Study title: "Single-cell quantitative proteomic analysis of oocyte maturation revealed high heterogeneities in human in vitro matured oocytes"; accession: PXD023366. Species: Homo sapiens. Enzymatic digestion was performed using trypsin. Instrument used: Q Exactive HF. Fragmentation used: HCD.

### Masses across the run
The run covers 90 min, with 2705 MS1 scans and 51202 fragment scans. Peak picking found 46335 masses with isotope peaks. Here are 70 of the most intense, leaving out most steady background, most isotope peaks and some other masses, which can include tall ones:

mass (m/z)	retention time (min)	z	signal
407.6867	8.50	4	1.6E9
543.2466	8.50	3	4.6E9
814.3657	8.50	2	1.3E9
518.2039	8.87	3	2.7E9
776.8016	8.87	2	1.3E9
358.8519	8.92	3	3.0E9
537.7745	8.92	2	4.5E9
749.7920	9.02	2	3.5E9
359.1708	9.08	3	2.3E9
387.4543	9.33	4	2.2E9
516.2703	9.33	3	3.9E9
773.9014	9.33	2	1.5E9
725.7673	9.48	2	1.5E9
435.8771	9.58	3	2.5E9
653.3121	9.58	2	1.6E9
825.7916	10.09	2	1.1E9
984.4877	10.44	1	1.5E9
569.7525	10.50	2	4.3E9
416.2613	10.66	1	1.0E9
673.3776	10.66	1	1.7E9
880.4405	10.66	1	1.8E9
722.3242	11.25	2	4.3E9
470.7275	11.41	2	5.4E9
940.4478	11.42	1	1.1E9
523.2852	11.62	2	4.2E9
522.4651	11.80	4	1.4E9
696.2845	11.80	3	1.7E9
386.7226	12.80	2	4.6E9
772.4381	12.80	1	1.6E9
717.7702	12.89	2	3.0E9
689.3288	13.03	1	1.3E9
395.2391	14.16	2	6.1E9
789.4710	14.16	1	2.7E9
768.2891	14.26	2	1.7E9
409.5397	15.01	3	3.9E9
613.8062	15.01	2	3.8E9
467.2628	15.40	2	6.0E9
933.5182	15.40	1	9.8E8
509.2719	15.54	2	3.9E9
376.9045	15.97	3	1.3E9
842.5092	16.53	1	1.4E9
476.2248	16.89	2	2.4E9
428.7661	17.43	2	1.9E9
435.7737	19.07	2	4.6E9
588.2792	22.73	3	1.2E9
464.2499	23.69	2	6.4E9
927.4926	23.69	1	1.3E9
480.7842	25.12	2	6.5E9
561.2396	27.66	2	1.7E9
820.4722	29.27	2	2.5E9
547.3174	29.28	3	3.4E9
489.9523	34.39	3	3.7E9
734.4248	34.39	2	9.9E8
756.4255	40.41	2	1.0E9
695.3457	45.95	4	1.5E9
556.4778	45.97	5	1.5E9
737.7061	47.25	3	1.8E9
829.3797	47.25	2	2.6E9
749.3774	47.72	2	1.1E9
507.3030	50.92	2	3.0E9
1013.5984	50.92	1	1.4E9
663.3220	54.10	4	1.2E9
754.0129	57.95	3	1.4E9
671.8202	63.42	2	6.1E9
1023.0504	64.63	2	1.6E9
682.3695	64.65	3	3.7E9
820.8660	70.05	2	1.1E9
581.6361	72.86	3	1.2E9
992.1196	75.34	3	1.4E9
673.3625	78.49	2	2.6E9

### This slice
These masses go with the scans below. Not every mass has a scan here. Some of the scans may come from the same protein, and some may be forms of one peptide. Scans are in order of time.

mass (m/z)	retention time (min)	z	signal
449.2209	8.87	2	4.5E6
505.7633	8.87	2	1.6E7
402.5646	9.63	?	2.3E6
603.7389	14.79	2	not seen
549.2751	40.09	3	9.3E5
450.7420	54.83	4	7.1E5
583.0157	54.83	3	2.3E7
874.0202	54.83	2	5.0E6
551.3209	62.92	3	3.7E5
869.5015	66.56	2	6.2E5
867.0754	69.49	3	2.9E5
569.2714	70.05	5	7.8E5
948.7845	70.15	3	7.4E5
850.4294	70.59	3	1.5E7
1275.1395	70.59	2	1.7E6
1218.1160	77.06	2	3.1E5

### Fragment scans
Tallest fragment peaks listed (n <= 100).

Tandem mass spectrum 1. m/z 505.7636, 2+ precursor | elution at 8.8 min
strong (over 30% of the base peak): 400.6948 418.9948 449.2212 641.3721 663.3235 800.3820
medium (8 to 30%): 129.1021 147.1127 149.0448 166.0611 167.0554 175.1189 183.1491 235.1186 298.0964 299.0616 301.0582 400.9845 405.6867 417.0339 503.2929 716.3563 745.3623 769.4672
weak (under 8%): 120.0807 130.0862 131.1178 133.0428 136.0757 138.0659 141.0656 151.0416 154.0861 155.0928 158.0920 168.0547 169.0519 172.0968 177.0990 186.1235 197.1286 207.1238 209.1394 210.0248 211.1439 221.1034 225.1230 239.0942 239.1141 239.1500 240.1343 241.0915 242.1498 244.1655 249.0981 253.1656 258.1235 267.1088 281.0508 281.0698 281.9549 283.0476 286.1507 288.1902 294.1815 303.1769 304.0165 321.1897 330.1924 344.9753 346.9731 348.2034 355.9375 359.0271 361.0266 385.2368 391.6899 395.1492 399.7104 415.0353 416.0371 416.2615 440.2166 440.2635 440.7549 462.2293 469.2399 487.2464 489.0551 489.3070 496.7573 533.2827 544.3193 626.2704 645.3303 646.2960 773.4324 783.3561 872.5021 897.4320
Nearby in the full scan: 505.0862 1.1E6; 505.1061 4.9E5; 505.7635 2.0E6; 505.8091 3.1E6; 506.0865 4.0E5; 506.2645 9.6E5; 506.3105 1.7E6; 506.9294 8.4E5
Peak labels:
175.1189  y1
303.1769  y2
416.2615  y3
503.2929  y4
663.3235  y5
800.3820  y6
400.6948  y6++
897.4320  y7
449.2212  y7++
211.1439  b2
348.2034  b3
158.0920  y1-NH3
286.1507  y2-NH3
646.2960  y5-NH3
783.3561  y6-NH3
391.6899  y6-H2O++
440.2166  y7-H2O++
330.1924  b3-H2O
183.1491  a2
496.7573  p-H2O++
207.1238  int. PH-CO
235.1186  int. PH
242.1498  int. LQ
298.0964  int. HC[Carbamidomethyl]
395.1492  int. PHC[Carbamidomethyl]
133.0428  imm. C(cam)
Putative peptide: LPHC[Carbamidomethyl]SLQR
Probability: 0.99
Other possibilities: none
From: NACHT, LRR and PYD domains-containing protein 5 (NLRP5, P59047)

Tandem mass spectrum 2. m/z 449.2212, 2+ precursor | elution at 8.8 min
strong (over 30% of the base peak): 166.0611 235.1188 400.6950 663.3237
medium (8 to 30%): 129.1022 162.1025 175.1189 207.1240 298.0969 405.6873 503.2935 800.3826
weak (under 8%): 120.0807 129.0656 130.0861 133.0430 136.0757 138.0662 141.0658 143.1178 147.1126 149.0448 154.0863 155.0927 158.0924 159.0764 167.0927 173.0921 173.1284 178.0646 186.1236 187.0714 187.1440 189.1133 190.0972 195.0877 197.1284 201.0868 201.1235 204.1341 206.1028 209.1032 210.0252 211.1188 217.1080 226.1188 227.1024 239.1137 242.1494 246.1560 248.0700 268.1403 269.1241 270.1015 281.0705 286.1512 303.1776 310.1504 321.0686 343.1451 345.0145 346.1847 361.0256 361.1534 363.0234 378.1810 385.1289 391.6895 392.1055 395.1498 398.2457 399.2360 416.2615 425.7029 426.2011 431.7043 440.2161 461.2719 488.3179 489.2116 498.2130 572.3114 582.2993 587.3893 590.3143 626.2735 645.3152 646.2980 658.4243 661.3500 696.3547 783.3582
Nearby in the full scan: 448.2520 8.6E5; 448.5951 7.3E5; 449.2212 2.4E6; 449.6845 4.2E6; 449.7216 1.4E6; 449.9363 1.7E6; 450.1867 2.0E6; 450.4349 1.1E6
Relative to scan 1, this peptide measures about 113.08 Da lighter. The two peak together, so the shorter may have broken off the longer in the ion source. Recurring here: scan 1's y1, y2, y3, y4, y5, y6 and y6++. Shifted by that mass: that scan's b3 to 235.1188 (b2 here).
Peak labels:
175.1189  y1
303.1776  y2
416.2615  y3
503.2935  y4
663.3237  y5
800.3826  y6
400.6950  y6++
235.1188  b2
395.1498  b3
158.0924  y1-NH3
286.1512  y2-NH3
399.2360  y3-NH3
645.3152  y5-H2O
646.2980  y5-NH3
783.3582  y6-NH3
391.6895  y6-H2O++
217.1080  b2-H2O
207.1240  a2
440.2161  p-H2O++
173.1284  int. SL-CO
201.1235  int. SL
242.1494  int. LQ
248.0700  int. C[Carbamidomethyl]S
270.1015  int. HC[Carbamidomethyl]-CO
298.0969  int. HC[Carbamidomethyl]
343.1451  int. C[Carbamidomethyl]SL-H2O
361.1534  int. C[Carbamidomethyl]SL
385.1289  int. HC[Carbamidomethyl]S
489.2116  int. C[Carbamidomethyl]SLQ
498.2130  int. HC[Carbamidomethyl]SL
133.0430  imm. C(cam)
Putative peptide: PHC[Carbamidomethyl]SLQR
Probability: 0.99
Other possibilities: none
From: NACHT, LRR and PYD domains-containing protein 5 (NLRP5, P59047)

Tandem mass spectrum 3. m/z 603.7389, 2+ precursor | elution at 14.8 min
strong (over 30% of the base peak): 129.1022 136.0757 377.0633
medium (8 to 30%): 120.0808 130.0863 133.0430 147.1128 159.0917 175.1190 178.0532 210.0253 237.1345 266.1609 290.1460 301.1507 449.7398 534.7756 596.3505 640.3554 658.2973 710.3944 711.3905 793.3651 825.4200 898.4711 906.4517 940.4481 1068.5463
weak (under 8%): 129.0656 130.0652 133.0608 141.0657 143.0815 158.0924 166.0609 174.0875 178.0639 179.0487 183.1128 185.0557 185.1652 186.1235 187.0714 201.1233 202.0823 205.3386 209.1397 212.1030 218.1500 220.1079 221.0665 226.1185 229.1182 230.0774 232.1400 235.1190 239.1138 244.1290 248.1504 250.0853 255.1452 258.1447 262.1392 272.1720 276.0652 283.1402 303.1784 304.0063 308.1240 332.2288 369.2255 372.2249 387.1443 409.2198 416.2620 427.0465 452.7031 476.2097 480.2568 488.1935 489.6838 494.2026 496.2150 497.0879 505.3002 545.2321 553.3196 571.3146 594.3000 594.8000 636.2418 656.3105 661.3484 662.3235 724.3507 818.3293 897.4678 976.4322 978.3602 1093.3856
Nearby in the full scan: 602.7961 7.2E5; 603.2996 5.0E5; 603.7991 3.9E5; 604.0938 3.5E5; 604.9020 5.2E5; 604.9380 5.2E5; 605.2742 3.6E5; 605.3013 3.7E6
Peak labels:
179.0487  y1
250.0853  y2
387.1443  y3
488.1935  y4
658.2973  y6
818.3293  y7
978.3602  y8
489.6838  y8++
1093.3856  y9
229.1182  b2
201.1233  a2
133.0430  imm. C(cam)
Putative peptide: LDC[Carbamidomethyl]C[Carbamidomethyl]GLTHAC[Carbamidomethyl]
Probability: 0.90
Other possibilities: none
From: NACHT, LRR and PYD domains-containing protein 5 (NLRP5, P59047)

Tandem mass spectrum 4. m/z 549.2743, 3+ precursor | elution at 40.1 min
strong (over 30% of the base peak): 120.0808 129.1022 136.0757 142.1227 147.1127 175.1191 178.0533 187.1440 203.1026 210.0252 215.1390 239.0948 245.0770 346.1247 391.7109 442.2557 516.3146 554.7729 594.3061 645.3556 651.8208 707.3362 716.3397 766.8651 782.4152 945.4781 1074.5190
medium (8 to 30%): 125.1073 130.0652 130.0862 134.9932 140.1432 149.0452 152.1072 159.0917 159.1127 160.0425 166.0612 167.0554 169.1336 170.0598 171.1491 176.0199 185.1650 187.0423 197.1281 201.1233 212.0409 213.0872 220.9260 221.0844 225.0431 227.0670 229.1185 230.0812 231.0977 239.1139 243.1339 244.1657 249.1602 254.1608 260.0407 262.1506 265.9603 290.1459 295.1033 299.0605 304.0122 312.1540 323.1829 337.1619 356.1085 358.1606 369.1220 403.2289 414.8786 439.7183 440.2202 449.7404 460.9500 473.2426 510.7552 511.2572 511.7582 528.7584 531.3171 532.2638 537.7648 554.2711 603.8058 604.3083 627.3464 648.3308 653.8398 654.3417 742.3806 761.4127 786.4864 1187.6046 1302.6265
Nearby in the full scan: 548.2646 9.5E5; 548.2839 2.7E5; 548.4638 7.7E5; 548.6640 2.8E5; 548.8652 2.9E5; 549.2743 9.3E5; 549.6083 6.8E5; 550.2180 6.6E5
Peak labels:
175.1191  y1
290.1459  y2
403.2289  y3
516.3146  y4
645.3556  y5
323.1829  y5++
782.4152  y6
391.7109  y6++
945.4781  y7
473.2426  y7++
1074.5190  y8
537.7648  y8++
1187.6046  y9
594.3061  y9++
1302.6265  y10
651.8208  y10++
716.3397  y11++
766.8651  y12++
215.1390  b2
627.3464  y5-H2O
528.7584  y8-H2O++
707.3362  y11-H2O++
197.1281  b2-H2O
187.1440  a2
201.1233  int. DL-CO
203.1026  int. TE-CO
213.0872  int. TE-H2O
227.0670  int. ED-H2O
229.1185  int. DL
231.0977  int. TE
243.1339  int. LE
245.0770  int. ED
346.1247  int. TED
358.1606  int. EDL
136.0757  imm. Y
Putative peptide: LTEDLEYHELLDR
Probability: 0.99
Other possibilities: none
From: Oxysterol-binding protein 1 (OSBP, P22059)

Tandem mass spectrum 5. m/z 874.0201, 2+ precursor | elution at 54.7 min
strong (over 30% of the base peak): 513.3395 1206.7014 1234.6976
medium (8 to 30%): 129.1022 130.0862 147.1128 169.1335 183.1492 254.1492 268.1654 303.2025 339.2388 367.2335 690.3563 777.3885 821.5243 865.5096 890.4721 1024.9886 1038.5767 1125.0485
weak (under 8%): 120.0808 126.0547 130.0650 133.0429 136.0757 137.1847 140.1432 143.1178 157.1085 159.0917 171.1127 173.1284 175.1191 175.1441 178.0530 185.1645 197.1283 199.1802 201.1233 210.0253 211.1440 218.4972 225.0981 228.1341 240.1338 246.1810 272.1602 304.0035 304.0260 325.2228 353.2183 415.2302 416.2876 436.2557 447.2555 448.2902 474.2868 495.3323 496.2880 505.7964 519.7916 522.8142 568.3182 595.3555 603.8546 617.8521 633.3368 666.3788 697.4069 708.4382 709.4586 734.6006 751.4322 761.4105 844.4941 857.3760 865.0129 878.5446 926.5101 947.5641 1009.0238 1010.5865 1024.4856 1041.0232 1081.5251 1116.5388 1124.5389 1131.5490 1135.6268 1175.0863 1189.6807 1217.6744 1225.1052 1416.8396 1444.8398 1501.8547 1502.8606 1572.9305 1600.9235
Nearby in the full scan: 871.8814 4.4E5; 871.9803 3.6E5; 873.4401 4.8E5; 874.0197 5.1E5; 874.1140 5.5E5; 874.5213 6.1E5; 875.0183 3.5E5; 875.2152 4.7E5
Peak labels:
147.1128  y1
246.1810  y2
303.2025  y3
416.2876  y4
513.3395  y5
709.4586  y7
926.5101  y9
496.2880  b4
595.3555  b5
708.4382  b6
821.5243  b7
878.5446  b8
1038.5767  b9
519.7916  b9++
1135.6268  b10
568.3182  b10++
1234.6976  b11
617.8521  b11++
666.3788  b12++
1444.8398  b13
1501.8547  b14
751.4322  b14++
1600.9235  b15
129.1022  y1-H2O
130.0862  y1-NH3
1572.9305  y15-H2O
1217.6744  b11-NH3
1010.5865  a9
1206.7014  a11
1416.8396  a13
865.0129  p-H2O++
865.5096  p-NH3++
143.1178  int. LG-CO
169.1335  int. PV-CO
171.1127  int. LG
183.1492  int. PL-CO
197.1283  int. PV
211.1440  int. PL
268.1654  int. PLG
367.2335  int. VPLG
133.0429  imm. C(cam)
1502.8606  b14 iso1
Putative peptide: RPLEVLLGC[Carbamidomethyl]PVPLGVK
Probability: 0.99
Other possibilities: none
From: NACHT, LRR and PYD domains-containing protein 5 (NLRP5, P59047)

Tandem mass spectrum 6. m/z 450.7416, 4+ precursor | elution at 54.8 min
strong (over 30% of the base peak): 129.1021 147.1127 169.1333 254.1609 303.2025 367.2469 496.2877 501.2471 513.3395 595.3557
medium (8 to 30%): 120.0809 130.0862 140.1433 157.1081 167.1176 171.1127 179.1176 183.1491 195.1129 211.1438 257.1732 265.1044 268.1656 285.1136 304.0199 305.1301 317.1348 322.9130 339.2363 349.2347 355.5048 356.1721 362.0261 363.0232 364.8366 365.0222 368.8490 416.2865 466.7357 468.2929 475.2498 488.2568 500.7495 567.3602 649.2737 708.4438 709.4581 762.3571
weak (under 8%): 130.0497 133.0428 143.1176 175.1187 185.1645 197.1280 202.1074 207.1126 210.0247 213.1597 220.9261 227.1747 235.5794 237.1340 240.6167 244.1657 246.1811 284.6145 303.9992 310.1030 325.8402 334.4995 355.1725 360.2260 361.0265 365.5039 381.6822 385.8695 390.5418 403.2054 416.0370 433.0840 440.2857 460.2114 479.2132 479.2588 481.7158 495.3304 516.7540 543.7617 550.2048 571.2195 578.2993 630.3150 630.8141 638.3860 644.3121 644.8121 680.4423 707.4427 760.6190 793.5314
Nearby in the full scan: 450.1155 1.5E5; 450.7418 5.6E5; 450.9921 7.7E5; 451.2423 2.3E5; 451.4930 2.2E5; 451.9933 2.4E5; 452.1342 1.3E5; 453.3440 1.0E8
Peak labels: no assignments
Putative peptide: no reliable match

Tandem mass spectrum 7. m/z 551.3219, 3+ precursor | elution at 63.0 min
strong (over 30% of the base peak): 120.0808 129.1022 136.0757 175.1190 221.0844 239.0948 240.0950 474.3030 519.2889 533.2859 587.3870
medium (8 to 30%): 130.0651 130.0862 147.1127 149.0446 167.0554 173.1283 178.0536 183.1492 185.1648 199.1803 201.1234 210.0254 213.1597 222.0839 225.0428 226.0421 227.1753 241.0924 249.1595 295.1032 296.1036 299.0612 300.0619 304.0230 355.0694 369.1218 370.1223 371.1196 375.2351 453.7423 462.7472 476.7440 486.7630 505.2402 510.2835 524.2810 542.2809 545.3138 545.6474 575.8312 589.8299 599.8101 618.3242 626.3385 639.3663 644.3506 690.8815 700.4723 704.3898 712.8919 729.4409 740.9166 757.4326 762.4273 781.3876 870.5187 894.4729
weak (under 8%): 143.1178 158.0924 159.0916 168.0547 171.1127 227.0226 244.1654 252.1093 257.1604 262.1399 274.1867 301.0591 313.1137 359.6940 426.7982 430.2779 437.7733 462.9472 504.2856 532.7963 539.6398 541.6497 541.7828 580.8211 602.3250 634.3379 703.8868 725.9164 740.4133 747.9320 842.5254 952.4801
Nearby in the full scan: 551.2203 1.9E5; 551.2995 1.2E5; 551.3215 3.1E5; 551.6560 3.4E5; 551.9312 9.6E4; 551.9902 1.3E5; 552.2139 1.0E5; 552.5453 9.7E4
Peak labels:
175.1190  y1
274.1867  y2
375.2351  y3
474.3030  y4
587.3870  y5
700.4723  y6
599.8101  y10++
712.8919  y12++
762.4273  y13++
359.6940  b6++
952.4801  b8
476.7440  b8++
533.2859  b9++
589.8299  b10++
639.3663  b11++
158.0924  y1-NH3
257.1604  y2-NH3
542.2809  y9-H2O++
703.8868  y12-H2O++
524.2810  b9-H2O++
580.8211  b10-H2O++
545.3138  p-H2O+++
545.6474  p-NH3+++
120.0808  imm. F
704.3898  y12-H2O++ iso1
Putative peptide: KVLLPESFLIVTVR + a calcium ion in place of two protons (+37.947 Da) (site open)
Probability: 0.90
Other possibilities: none
From: NACHT, LRR and PYD domains-containing protein 5 (NLRP5, P59047)

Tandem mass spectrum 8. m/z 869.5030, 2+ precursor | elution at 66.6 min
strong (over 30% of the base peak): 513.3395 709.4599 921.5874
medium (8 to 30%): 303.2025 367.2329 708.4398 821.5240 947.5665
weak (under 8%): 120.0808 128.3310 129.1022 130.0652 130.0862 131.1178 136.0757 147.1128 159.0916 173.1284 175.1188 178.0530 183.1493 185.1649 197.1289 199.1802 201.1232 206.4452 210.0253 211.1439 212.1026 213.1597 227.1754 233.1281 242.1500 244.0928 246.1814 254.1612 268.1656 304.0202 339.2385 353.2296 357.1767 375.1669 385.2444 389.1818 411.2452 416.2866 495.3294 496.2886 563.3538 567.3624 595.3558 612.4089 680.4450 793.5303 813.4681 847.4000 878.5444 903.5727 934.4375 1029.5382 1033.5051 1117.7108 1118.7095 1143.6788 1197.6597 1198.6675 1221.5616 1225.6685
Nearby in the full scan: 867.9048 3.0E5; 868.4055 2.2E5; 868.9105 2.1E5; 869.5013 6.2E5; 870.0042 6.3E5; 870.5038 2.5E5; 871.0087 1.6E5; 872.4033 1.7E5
Compared with scan 5, this peptide measures about 9.03 Da lighter. Recurring here: that scan's b7, b8, y1, y2, y3, y4, y5 and y7. Shifted by that mass: that scan's b9 to 1029.5382, b11 to 1225.6685.
Peak labels:
147.1128  y1
246.1814  y2
303.2025  y3
416.2866  y4
513.3395  y5
612.4089  y6
709.4599  y7
254.1612  b2
496.2886  b4
595.3558  b5
708.4398  b6
821.5240  b7
878.5444  b8
1029.5382  b9
1225.6685  b11
129.1022  y1-H2O
130.0862  y1-NH3
567.3624  a5
680.4450  a6
793.5303  a7
1197.6597  a11
183.1493  int. PL-CO
185.1649  int. VL-CO
197.1289  int. PV
199.1802  int. LL-CO
211.1439  int. PL
213.1597  int. VL
227.1754  int. LL
268.1656  int. PLG
367.2329  int. VPLG
563.3538  int. PVPLGV
1198.6675  a11 iso1
Putative peptide: RPLEVLLGC[Trioxidation]PVPLGVK
Probability: 0.90
Other possibilities: none
From: NACHT, LRR and PYD domains-containing protein 5 (NLRP5, P59047)

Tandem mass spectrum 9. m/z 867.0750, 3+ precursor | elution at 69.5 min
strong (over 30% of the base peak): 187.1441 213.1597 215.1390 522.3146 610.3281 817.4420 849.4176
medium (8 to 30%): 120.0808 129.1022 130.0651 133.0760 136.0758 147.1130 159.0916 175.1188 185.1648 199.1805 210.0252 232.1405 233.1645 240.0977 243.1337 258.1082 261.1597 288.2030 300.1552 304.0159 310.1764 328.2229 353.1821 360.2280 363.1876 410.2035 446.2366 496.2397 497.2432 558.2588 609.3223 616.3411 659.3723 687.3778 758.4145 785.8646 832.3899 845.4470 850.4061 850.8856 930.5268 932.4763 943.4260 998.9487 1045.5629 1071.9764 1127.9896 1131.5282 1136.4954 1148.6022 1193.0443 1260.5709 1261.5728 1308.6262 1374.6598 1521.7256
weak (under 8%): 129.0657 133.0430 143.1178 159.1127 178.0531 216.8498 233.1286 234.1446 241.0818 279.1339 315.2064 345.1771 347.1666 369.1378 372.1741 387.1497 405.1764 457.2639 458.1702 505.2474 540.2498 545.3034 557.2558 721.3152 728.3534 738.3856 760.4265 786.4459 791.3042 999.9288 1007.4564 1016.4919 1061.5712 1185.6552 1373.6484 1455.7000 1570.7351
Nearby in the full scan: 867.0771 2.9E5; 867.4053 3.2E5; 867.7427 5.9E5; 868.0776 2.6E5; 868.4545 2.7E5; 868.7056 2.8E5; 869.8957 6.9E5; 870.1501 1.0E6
Peak labels:
175.1188  y1
288.2030  y2
522.3146  y4
659.3723  y5
760.4265  y6
817.4420  y7
930.5268  y8
1061.5712  y9
1148.6022  y10
1308.6262  y11
1455.7000  y12
728.3534  y12++
1570.7351  y13
785.8646  y13++
943.4260  y15++
1007.4564  y16++
1071.9764  y17++
1136.4954  y18++
1193.0443  y19++
215.1390  b2
328.2229  b3
457.2639  b4
998.9487  y16-NH3++
1127.9896  y18-NH3++
187.1441  a2
369.1378  int. EEQ-H2O
372.1741  int. IEE
387.1497  int. EEQ
120.0808  imm. F
133.0430  imm. C(cam)
159.0916  imm. W
Putative peptide: TLIEEQWEDFC[Carbamidomethyl]SMLGTHPHLR
Probability: 0.99
Other possibilities: none
From: NACHT, LRR and PYD domains-containing protein 5 (NLRP5, P59047)

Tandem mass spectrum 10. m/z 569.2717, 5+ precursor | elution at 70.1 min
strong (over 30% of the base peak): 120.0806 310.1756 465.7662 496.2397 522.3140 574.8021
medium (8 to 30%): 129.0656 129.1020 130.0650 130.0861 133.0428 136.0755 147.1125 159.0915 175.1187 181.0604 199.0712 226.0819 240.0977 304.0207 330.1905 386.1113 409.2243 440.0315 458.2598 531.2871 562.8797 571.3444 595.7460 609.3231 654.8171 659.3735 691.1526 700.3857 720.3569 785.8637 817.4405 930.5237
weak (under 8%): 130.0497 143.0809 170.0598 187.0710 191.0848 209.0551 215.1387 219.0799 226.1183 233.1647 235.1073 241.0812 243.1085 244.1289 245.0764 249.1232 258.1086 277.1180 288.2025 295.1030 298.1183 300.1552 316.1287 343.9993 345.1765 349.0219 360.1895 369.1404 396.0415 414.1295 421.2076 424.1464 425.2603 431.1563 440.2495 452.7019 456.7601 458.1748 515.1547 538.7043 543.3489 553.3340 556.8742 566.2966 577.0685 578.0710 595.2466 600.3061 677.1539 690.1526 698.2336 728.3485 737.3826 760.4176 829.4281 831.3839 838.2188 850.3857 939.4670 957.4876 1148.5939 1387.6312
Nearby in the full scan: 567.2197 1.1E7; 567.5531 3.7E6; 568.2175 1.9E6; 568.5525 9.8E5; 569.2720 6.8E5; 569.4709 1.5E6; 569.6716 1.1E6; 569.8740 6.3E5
Against scan 9, the neutral mass is about 243.12 Da heavier. Shared peaks include scan 9's y4, y5, y6, y7, y8, y10, y12++ and y13++. Moved by the same mass: that scan's b2 to 458.2598 (b4 here), b3 to 571.3444 (b5 here), b4 to 700.3857 (b6 here).
Peak labels:
175.1187  y1
288.2025  y2
425.2603  y3
522.3140  y4
659.3735  y5
330.1905  y5++
760.4176  y6
817.4405  y7
409.2243  y7++
930.5237  y8
465.7662  y8++
531.2871  y9++
1148.5939  y10
574.8021  y10++
654.8171  y11++
728.3485  y12++
785.8637  y13++
850.3857  y14++
244.1289  b2
345.1765  b3
458.2598  b4
571.3444  b5
700.3857  b6
829.4281  b7
957.4876  b8
1387.6312  b11
456.7601  y8-H2O++
226.1183  b2-H2O
440.2495  b4-H2O
553.3340  b5-H2O
543.3489  a5
191.0848  int. SM-CO
215.1387  int. TL
219.0799  int. SM
240.0977  int. EQ-H2O
245.0764  int. ED
258.1086  int. EQ
298.1183  int. WE-H2O
316.1287  int. WE
431.1563  int. WED
120.0806  imm. F
133.0428  imm. C(cam)
159.0915  imm. W
Putative peptide: DKTLIEEQWEDFC[Carbamidomethyl]SMLGTHPHLR
Probability: 0.99
Other possibilities: none
From: NACHT, LRR and PYD domains-containing protein 5 (NLRP5, P59047)

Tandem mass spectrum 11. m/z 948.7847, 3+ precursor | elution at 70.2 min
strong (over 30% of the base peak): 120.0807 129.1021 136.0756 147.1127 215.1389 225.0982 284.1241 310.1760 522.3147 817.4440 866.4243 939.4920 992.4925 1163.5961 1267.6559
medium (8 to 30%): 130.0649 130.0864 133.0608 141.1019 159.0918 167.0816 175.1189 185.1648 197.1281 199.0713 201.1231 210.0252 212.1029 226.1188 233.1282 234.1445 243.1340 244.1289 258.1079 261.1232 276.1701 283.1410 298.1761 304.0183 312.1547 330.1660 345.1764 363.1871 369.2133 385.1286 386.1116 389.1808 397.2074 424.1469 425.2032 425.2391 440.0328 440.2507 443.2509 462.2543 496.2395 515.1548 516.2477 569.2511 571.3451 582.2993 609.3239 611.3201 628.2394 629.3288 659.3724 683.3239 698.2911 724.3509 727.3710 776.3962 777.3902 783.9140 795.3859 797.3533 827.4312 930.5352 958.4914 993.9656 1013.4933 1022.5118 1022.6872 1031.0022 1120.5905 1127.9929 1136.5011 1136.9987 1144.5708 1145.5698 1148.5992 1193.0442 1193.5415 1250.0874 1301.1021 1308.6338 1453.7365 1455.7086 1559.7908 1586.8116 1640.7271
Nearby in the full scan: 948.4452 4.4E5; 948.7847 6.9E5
Peak labels:
175.1189  y1
522.3147  y4
659.3724  y5
817.4440  y7
930.5352  y8
1148.5992  y10
1308.6338  y11
1455.7086  y12
1136.5011  y18++
1193.0442  y19++
244.1289  b2
345.1764  b3
571.3451  b5
1127.9929  y18-NH3++
226.1188  b2-H2O
440.2507  b4-H2O
120.0807  imm. F
159.0918  imm. W
1136.9987  y18++ iso1
1193.5415  y19++ iso1
Putative peptide: DKTLIEEQWEDFC[Carbamidomethyl]SMLGTHPHLR with an M+2 precursor
Probability: 0.98
Other possibilities: none
From: NACHT, LRR and PYD domains-containing protein 5 (NLRP5, P59047)

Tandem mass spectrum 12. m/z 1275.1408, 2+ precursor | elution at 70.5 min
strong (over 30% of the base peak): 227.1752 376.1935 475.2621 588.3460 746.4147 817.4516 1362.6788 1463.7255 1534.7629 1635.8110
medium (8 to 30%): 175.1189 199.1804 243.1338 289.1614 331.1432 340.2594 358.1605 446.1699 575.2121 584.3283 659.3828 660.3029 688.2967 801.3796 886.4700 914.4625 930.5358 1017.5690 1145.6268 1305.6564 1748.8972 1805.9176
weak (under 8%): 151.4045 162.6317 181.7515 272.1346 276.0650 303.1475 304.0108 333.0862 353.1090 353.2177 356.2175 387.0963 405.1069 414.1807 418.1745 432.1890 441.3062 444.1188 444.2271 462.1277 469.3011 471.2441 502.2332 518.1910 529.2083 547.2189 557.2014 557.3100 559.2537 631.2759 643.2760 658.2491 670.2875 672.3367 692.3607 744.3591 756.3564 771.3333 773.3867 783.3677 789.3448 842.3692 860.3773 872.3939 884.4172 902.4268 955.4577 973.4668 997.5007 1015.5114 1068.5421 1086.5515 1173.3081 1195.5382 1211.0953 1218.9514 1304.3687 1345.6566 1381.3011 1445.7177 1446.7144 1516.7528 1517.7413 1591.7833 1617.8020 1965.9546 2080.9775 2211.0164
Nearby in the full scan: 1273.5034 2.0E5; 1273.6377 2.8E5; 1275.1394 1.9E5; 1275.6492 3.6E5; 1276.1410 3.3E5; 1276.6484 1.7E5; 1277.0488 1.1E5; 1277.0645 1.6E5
Peak labels:
175.1189  y1
289.1614  y2
376.1935  y3
475.2621  y4
588.3460  y5
659.3828  y6
746.4147  y7
817.4516  y8
930.5358  y9
1017.5690  y10
1145.6268  y11
1305.6564  y12
1362.6788  y13
1463.7255  y14
1534.7629  y15
1635.8110  y16
1748.8972  y17
1805.9176  y18
1965.9546  y19
2080.9775  y20
227.1752  b2
340.2594  b3
469.3011  b4
584.3283  b5
744.3591  b6
801.3796  b7
914.4625  b8
1015.5114  b9
1086.5515  b10
272.1346  y2-NH3
1345.6566  y13-NH3
1445.7177  y14-H2O
1516.7528  y15-H2O
1517.7413  y15-NH3
1617.8020  y16-H2O
783.3677  b7-H2O
997.5007  b9-H2O
1068.5421  b10-H2O
199.1804  a2
441.3062  a4
773.3867  a7
886.4700  a8
243.1338  int. LE
276.0650  int. DC[Carbamidomethyl]
331.1432  int. C[Carbamidomethyl]GI
333.0862  int. DC[Carbamidomethyl]G
356.2175  int. ILE
358.1605  int. LED
387.0963  int. EDC[Carbamidomethyl]-H2O
405.1069  int. EDC[Carbamidomethyl]
432.1890  int. C[Carbamidomethyl]GIT
446.1699  int. DC[Carbamidomethyl]GI
462.1277  int. EDC[Carbamidomethyl]G
471.2441  int. ILED
518.1910  int. LEDC[Carbamidomethyl]
1446.7144  y14-H2O iso1
Putative peptide: LILEDC[Carbamidomethyl]GITATGC[Carbamidomethyl]QSLASALVSNR
Probability: 0.99
Other possibilities: none
From: NACHT, LRR and PYD domains-containing protein 5 (NLRP5, P59047)

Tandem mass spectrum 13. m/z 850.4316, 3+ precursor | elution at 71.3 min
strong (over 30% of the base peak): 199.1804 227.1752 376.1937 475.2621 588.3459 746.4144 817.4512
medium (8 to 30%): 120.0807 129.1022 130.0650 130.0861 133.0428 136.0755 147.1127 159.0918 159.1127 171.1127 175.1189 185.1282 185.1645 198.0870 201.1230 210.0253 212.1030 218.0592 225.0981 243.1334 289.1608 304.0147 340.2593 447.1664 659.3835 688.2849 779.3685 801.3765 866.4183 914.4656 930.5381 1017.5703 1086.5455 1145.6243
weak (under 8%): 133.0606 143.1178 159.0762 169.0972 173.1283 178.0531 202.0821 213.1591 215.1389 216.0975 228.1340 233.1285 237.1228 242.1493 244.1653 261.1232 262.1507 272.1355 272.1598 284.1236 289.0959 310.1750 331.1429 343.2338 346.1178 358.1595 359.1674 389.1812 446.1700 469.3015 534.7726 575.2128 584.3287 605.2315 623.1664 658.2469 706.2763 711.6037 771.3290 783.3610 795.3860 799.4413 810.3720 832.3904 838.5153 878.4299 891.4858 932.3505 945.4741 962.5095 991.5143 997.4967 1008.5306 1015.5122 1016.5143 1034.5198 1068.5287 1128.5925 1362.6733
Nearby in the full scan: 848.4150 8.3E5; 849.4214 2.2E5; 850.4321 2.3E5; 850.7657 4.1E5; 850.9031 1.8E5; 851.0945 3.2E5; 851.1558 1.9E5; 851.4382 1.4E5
The same neutral mass as scan 12, at another charge. Recurring here: that scan's y5, y6, y7, y8, y9, y10, y11 and y13.
Peak labels:
175.1189  y1
289.1608  y2
376.1937  y3
475.2621  y4
588.3459  y5
659.3835  y6
746.4144  y7
817.4512  y8
930.5381  y9
1017.5703  y10
1145.6243  y11
1362.6733  y13
227.1752  b2
340.2593  b3
469.3015  b4
584.3287  b5
801.3765  b7
914.4656  b8
1015.5122  b9
1086.5455  b10
272.1355  y2-NH3
359.1674  y3-NH3
799.4413  y8-H2O
1128.5925  y11-NH3
997.4967  b9-H2O
1068.5287  b10-H2O
199.1804  a2
143.1178  int. GI-CO
159.0762  int. TG
171.1127  int. GI
173.1283  int. SL-CO
185.1282  int. LA
185.1645  int. LV-CO
198.0870  int. QS-H2O
201.1230  int. SL
202.0821  int. SN
213.1591  int. LV
215.1389  int. IT
216.0975  int. QS
218.0592  int. C[Carbamidomethyl]G
243.1334  int. LE
272.1598  int. GIT
289.0959  int. C[Carbamidomethyl]Q
331.1429  int. C[Carbamidomethyl]GI
346.1178  int. GC[Carbamidomethyl]Q
358.1595  int. LED
446.1700  int. DC[Carbamidomethyl]GI
447.1664  int. TGC[Carbamidomethyl]Q
133.0428  imm. C(cam)
1016.5143  b9 iso1
Putative peptide: LILEDC[Carbamidomethyl]GITATGC[Carbamidomethyl]QSLASALVSNR
Probability: 0.99
Other possibilities: none
From: NACHT, LRR and PYD domains-containing protein 5 (NLRP5, P59047)

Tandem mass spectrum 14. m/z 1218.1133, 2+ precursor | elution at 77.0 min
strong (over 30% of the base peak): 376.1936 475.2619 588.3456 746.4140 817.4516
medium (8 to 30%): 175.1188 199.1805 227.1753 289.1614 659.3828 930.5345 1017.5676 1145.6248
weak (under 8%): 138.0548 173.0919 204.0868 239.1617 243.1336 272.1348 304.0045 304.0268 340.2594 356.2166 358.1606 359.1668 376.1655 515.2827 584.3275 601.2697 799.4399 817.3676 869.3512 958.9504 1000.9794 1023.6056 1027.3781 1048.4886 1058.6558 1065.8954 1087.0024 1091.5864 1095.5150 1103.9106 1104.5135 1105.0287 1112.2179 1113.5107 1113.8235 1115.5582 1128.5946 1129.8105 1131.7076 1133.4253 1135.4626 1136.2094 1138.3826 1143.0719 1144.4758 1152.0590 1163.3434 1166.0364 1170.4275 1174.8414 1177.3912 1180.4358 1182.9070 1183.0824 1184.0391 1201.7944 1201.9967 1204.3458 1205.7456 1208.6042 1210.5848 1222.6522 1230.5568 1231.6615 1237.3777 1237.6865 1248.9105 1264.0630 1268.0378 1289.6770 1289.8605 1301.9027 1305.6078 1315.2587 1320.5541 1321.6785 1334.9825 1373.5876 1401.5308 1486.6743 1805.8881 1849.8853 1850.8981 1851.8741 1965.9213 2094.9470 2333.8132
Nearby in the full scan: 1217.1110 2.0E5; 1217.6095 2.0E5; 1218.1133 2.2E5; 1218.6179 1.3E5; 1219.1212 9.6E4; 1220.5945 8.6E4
Relative to scan 12, this peptide measures about 114.05 Da lighter. Recurring here: scan 12's y4, y5, y6, y7, y8, y9, y10 and y11.
Peak labels:
175.1188  y1
289.1614  y2
376.1936  y3
475.2619  y4
588.3456  y5
659.3828  y6
746.4140  y7
817.4516  y8
930.5345  y9
1017.5676  y10
1145.6248  y11
1048.4886  y21++
1105.0287  y22++
227.1753  b2
340.2594  b3
584.3275  b5
272.1348  y2-NH3
359.1668  y3-NH3
799.4399  y8-H2O
1128.5946  y11-NH3
199.1805  a2
173.0919  int. TA
243.1336  int. LE
356.2166  int. ILE
358.1606  int. LED
Putative peptide: LILEDCGITATGCQSLASALVSNR
Probability: 0.99
Other possibilities: none
From: NACHT, LRR and PYD domains-containing protein 5 (NLRP5, P59047)

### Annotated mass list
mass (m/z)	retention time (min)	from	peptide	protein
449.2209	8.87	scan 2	PHC[Carbamidomethyl]SLQR	NLRP5
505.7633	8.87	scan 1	LPHC[Carbamidomethyl]SLQR	NLRP5
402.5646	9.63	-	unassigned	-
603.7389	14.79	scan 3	LDC[Carbamidomethyl]C[Carbamidomethyl]GLTHAC[Carbamidomethyl]	NLRP5
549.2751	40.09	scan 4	LTEDLEYHELLDR	OSBP
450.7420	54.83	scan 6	unassigned	-
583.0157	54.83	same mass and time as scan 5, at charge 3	RPLEVLLGC[Carbamidomethyl]PVPLGVK	NLRP5
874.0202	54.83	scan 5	RPLEVLLGC[Carbamidomethyl]PVPLGVK	NLRP5
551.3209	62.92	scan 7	KVLLPESFLIVTVR with a calcium ion in place of two protons (+37.947 Da); the site is not settled	NLRP5
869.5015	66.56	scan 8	RPLEVLLGC[Trioxidation]PVPLGVK	NLRP5
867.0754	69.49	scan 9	TLIEEQWEDFC[Carbamidomethyl]SMLGTHPHLR	NLRP5
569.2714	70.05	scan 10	DKTLIEEQWEDFC[Carbamidomethyl]SMLGTHPHLR	NLRP5
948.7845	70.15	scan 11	DKTLIEEQWEDFC[Carbamidomethyl]SMLGTHPHLR with an M+2 precursor	NLRP5
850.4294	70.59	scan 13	LILEDC[Carbamidomethyl]GITATGC[Carbamidomethyl]QSLASALVSNR	NLRP5
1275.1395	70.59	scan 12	LILEDC[Carbamidomethyl]GITATGC[Carbamidomethyl]QSLASALVSNR	NLRP5
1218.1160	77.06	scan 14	LILEDCGITATGCQSLASALVSNR	NLRP5

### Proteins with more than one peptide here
- Scans 1, 2, 3, 5, 7, 8, 9, 10, 11, 12, 13 and 14: 8 peptides of NACHT, LRR and PYD domains-containing protein 5 (NLRP5, P59047). These scans cover residues 397-410, 647-662, 762-784, 873-882, 928-951 and 977-984 of its 1200 residues.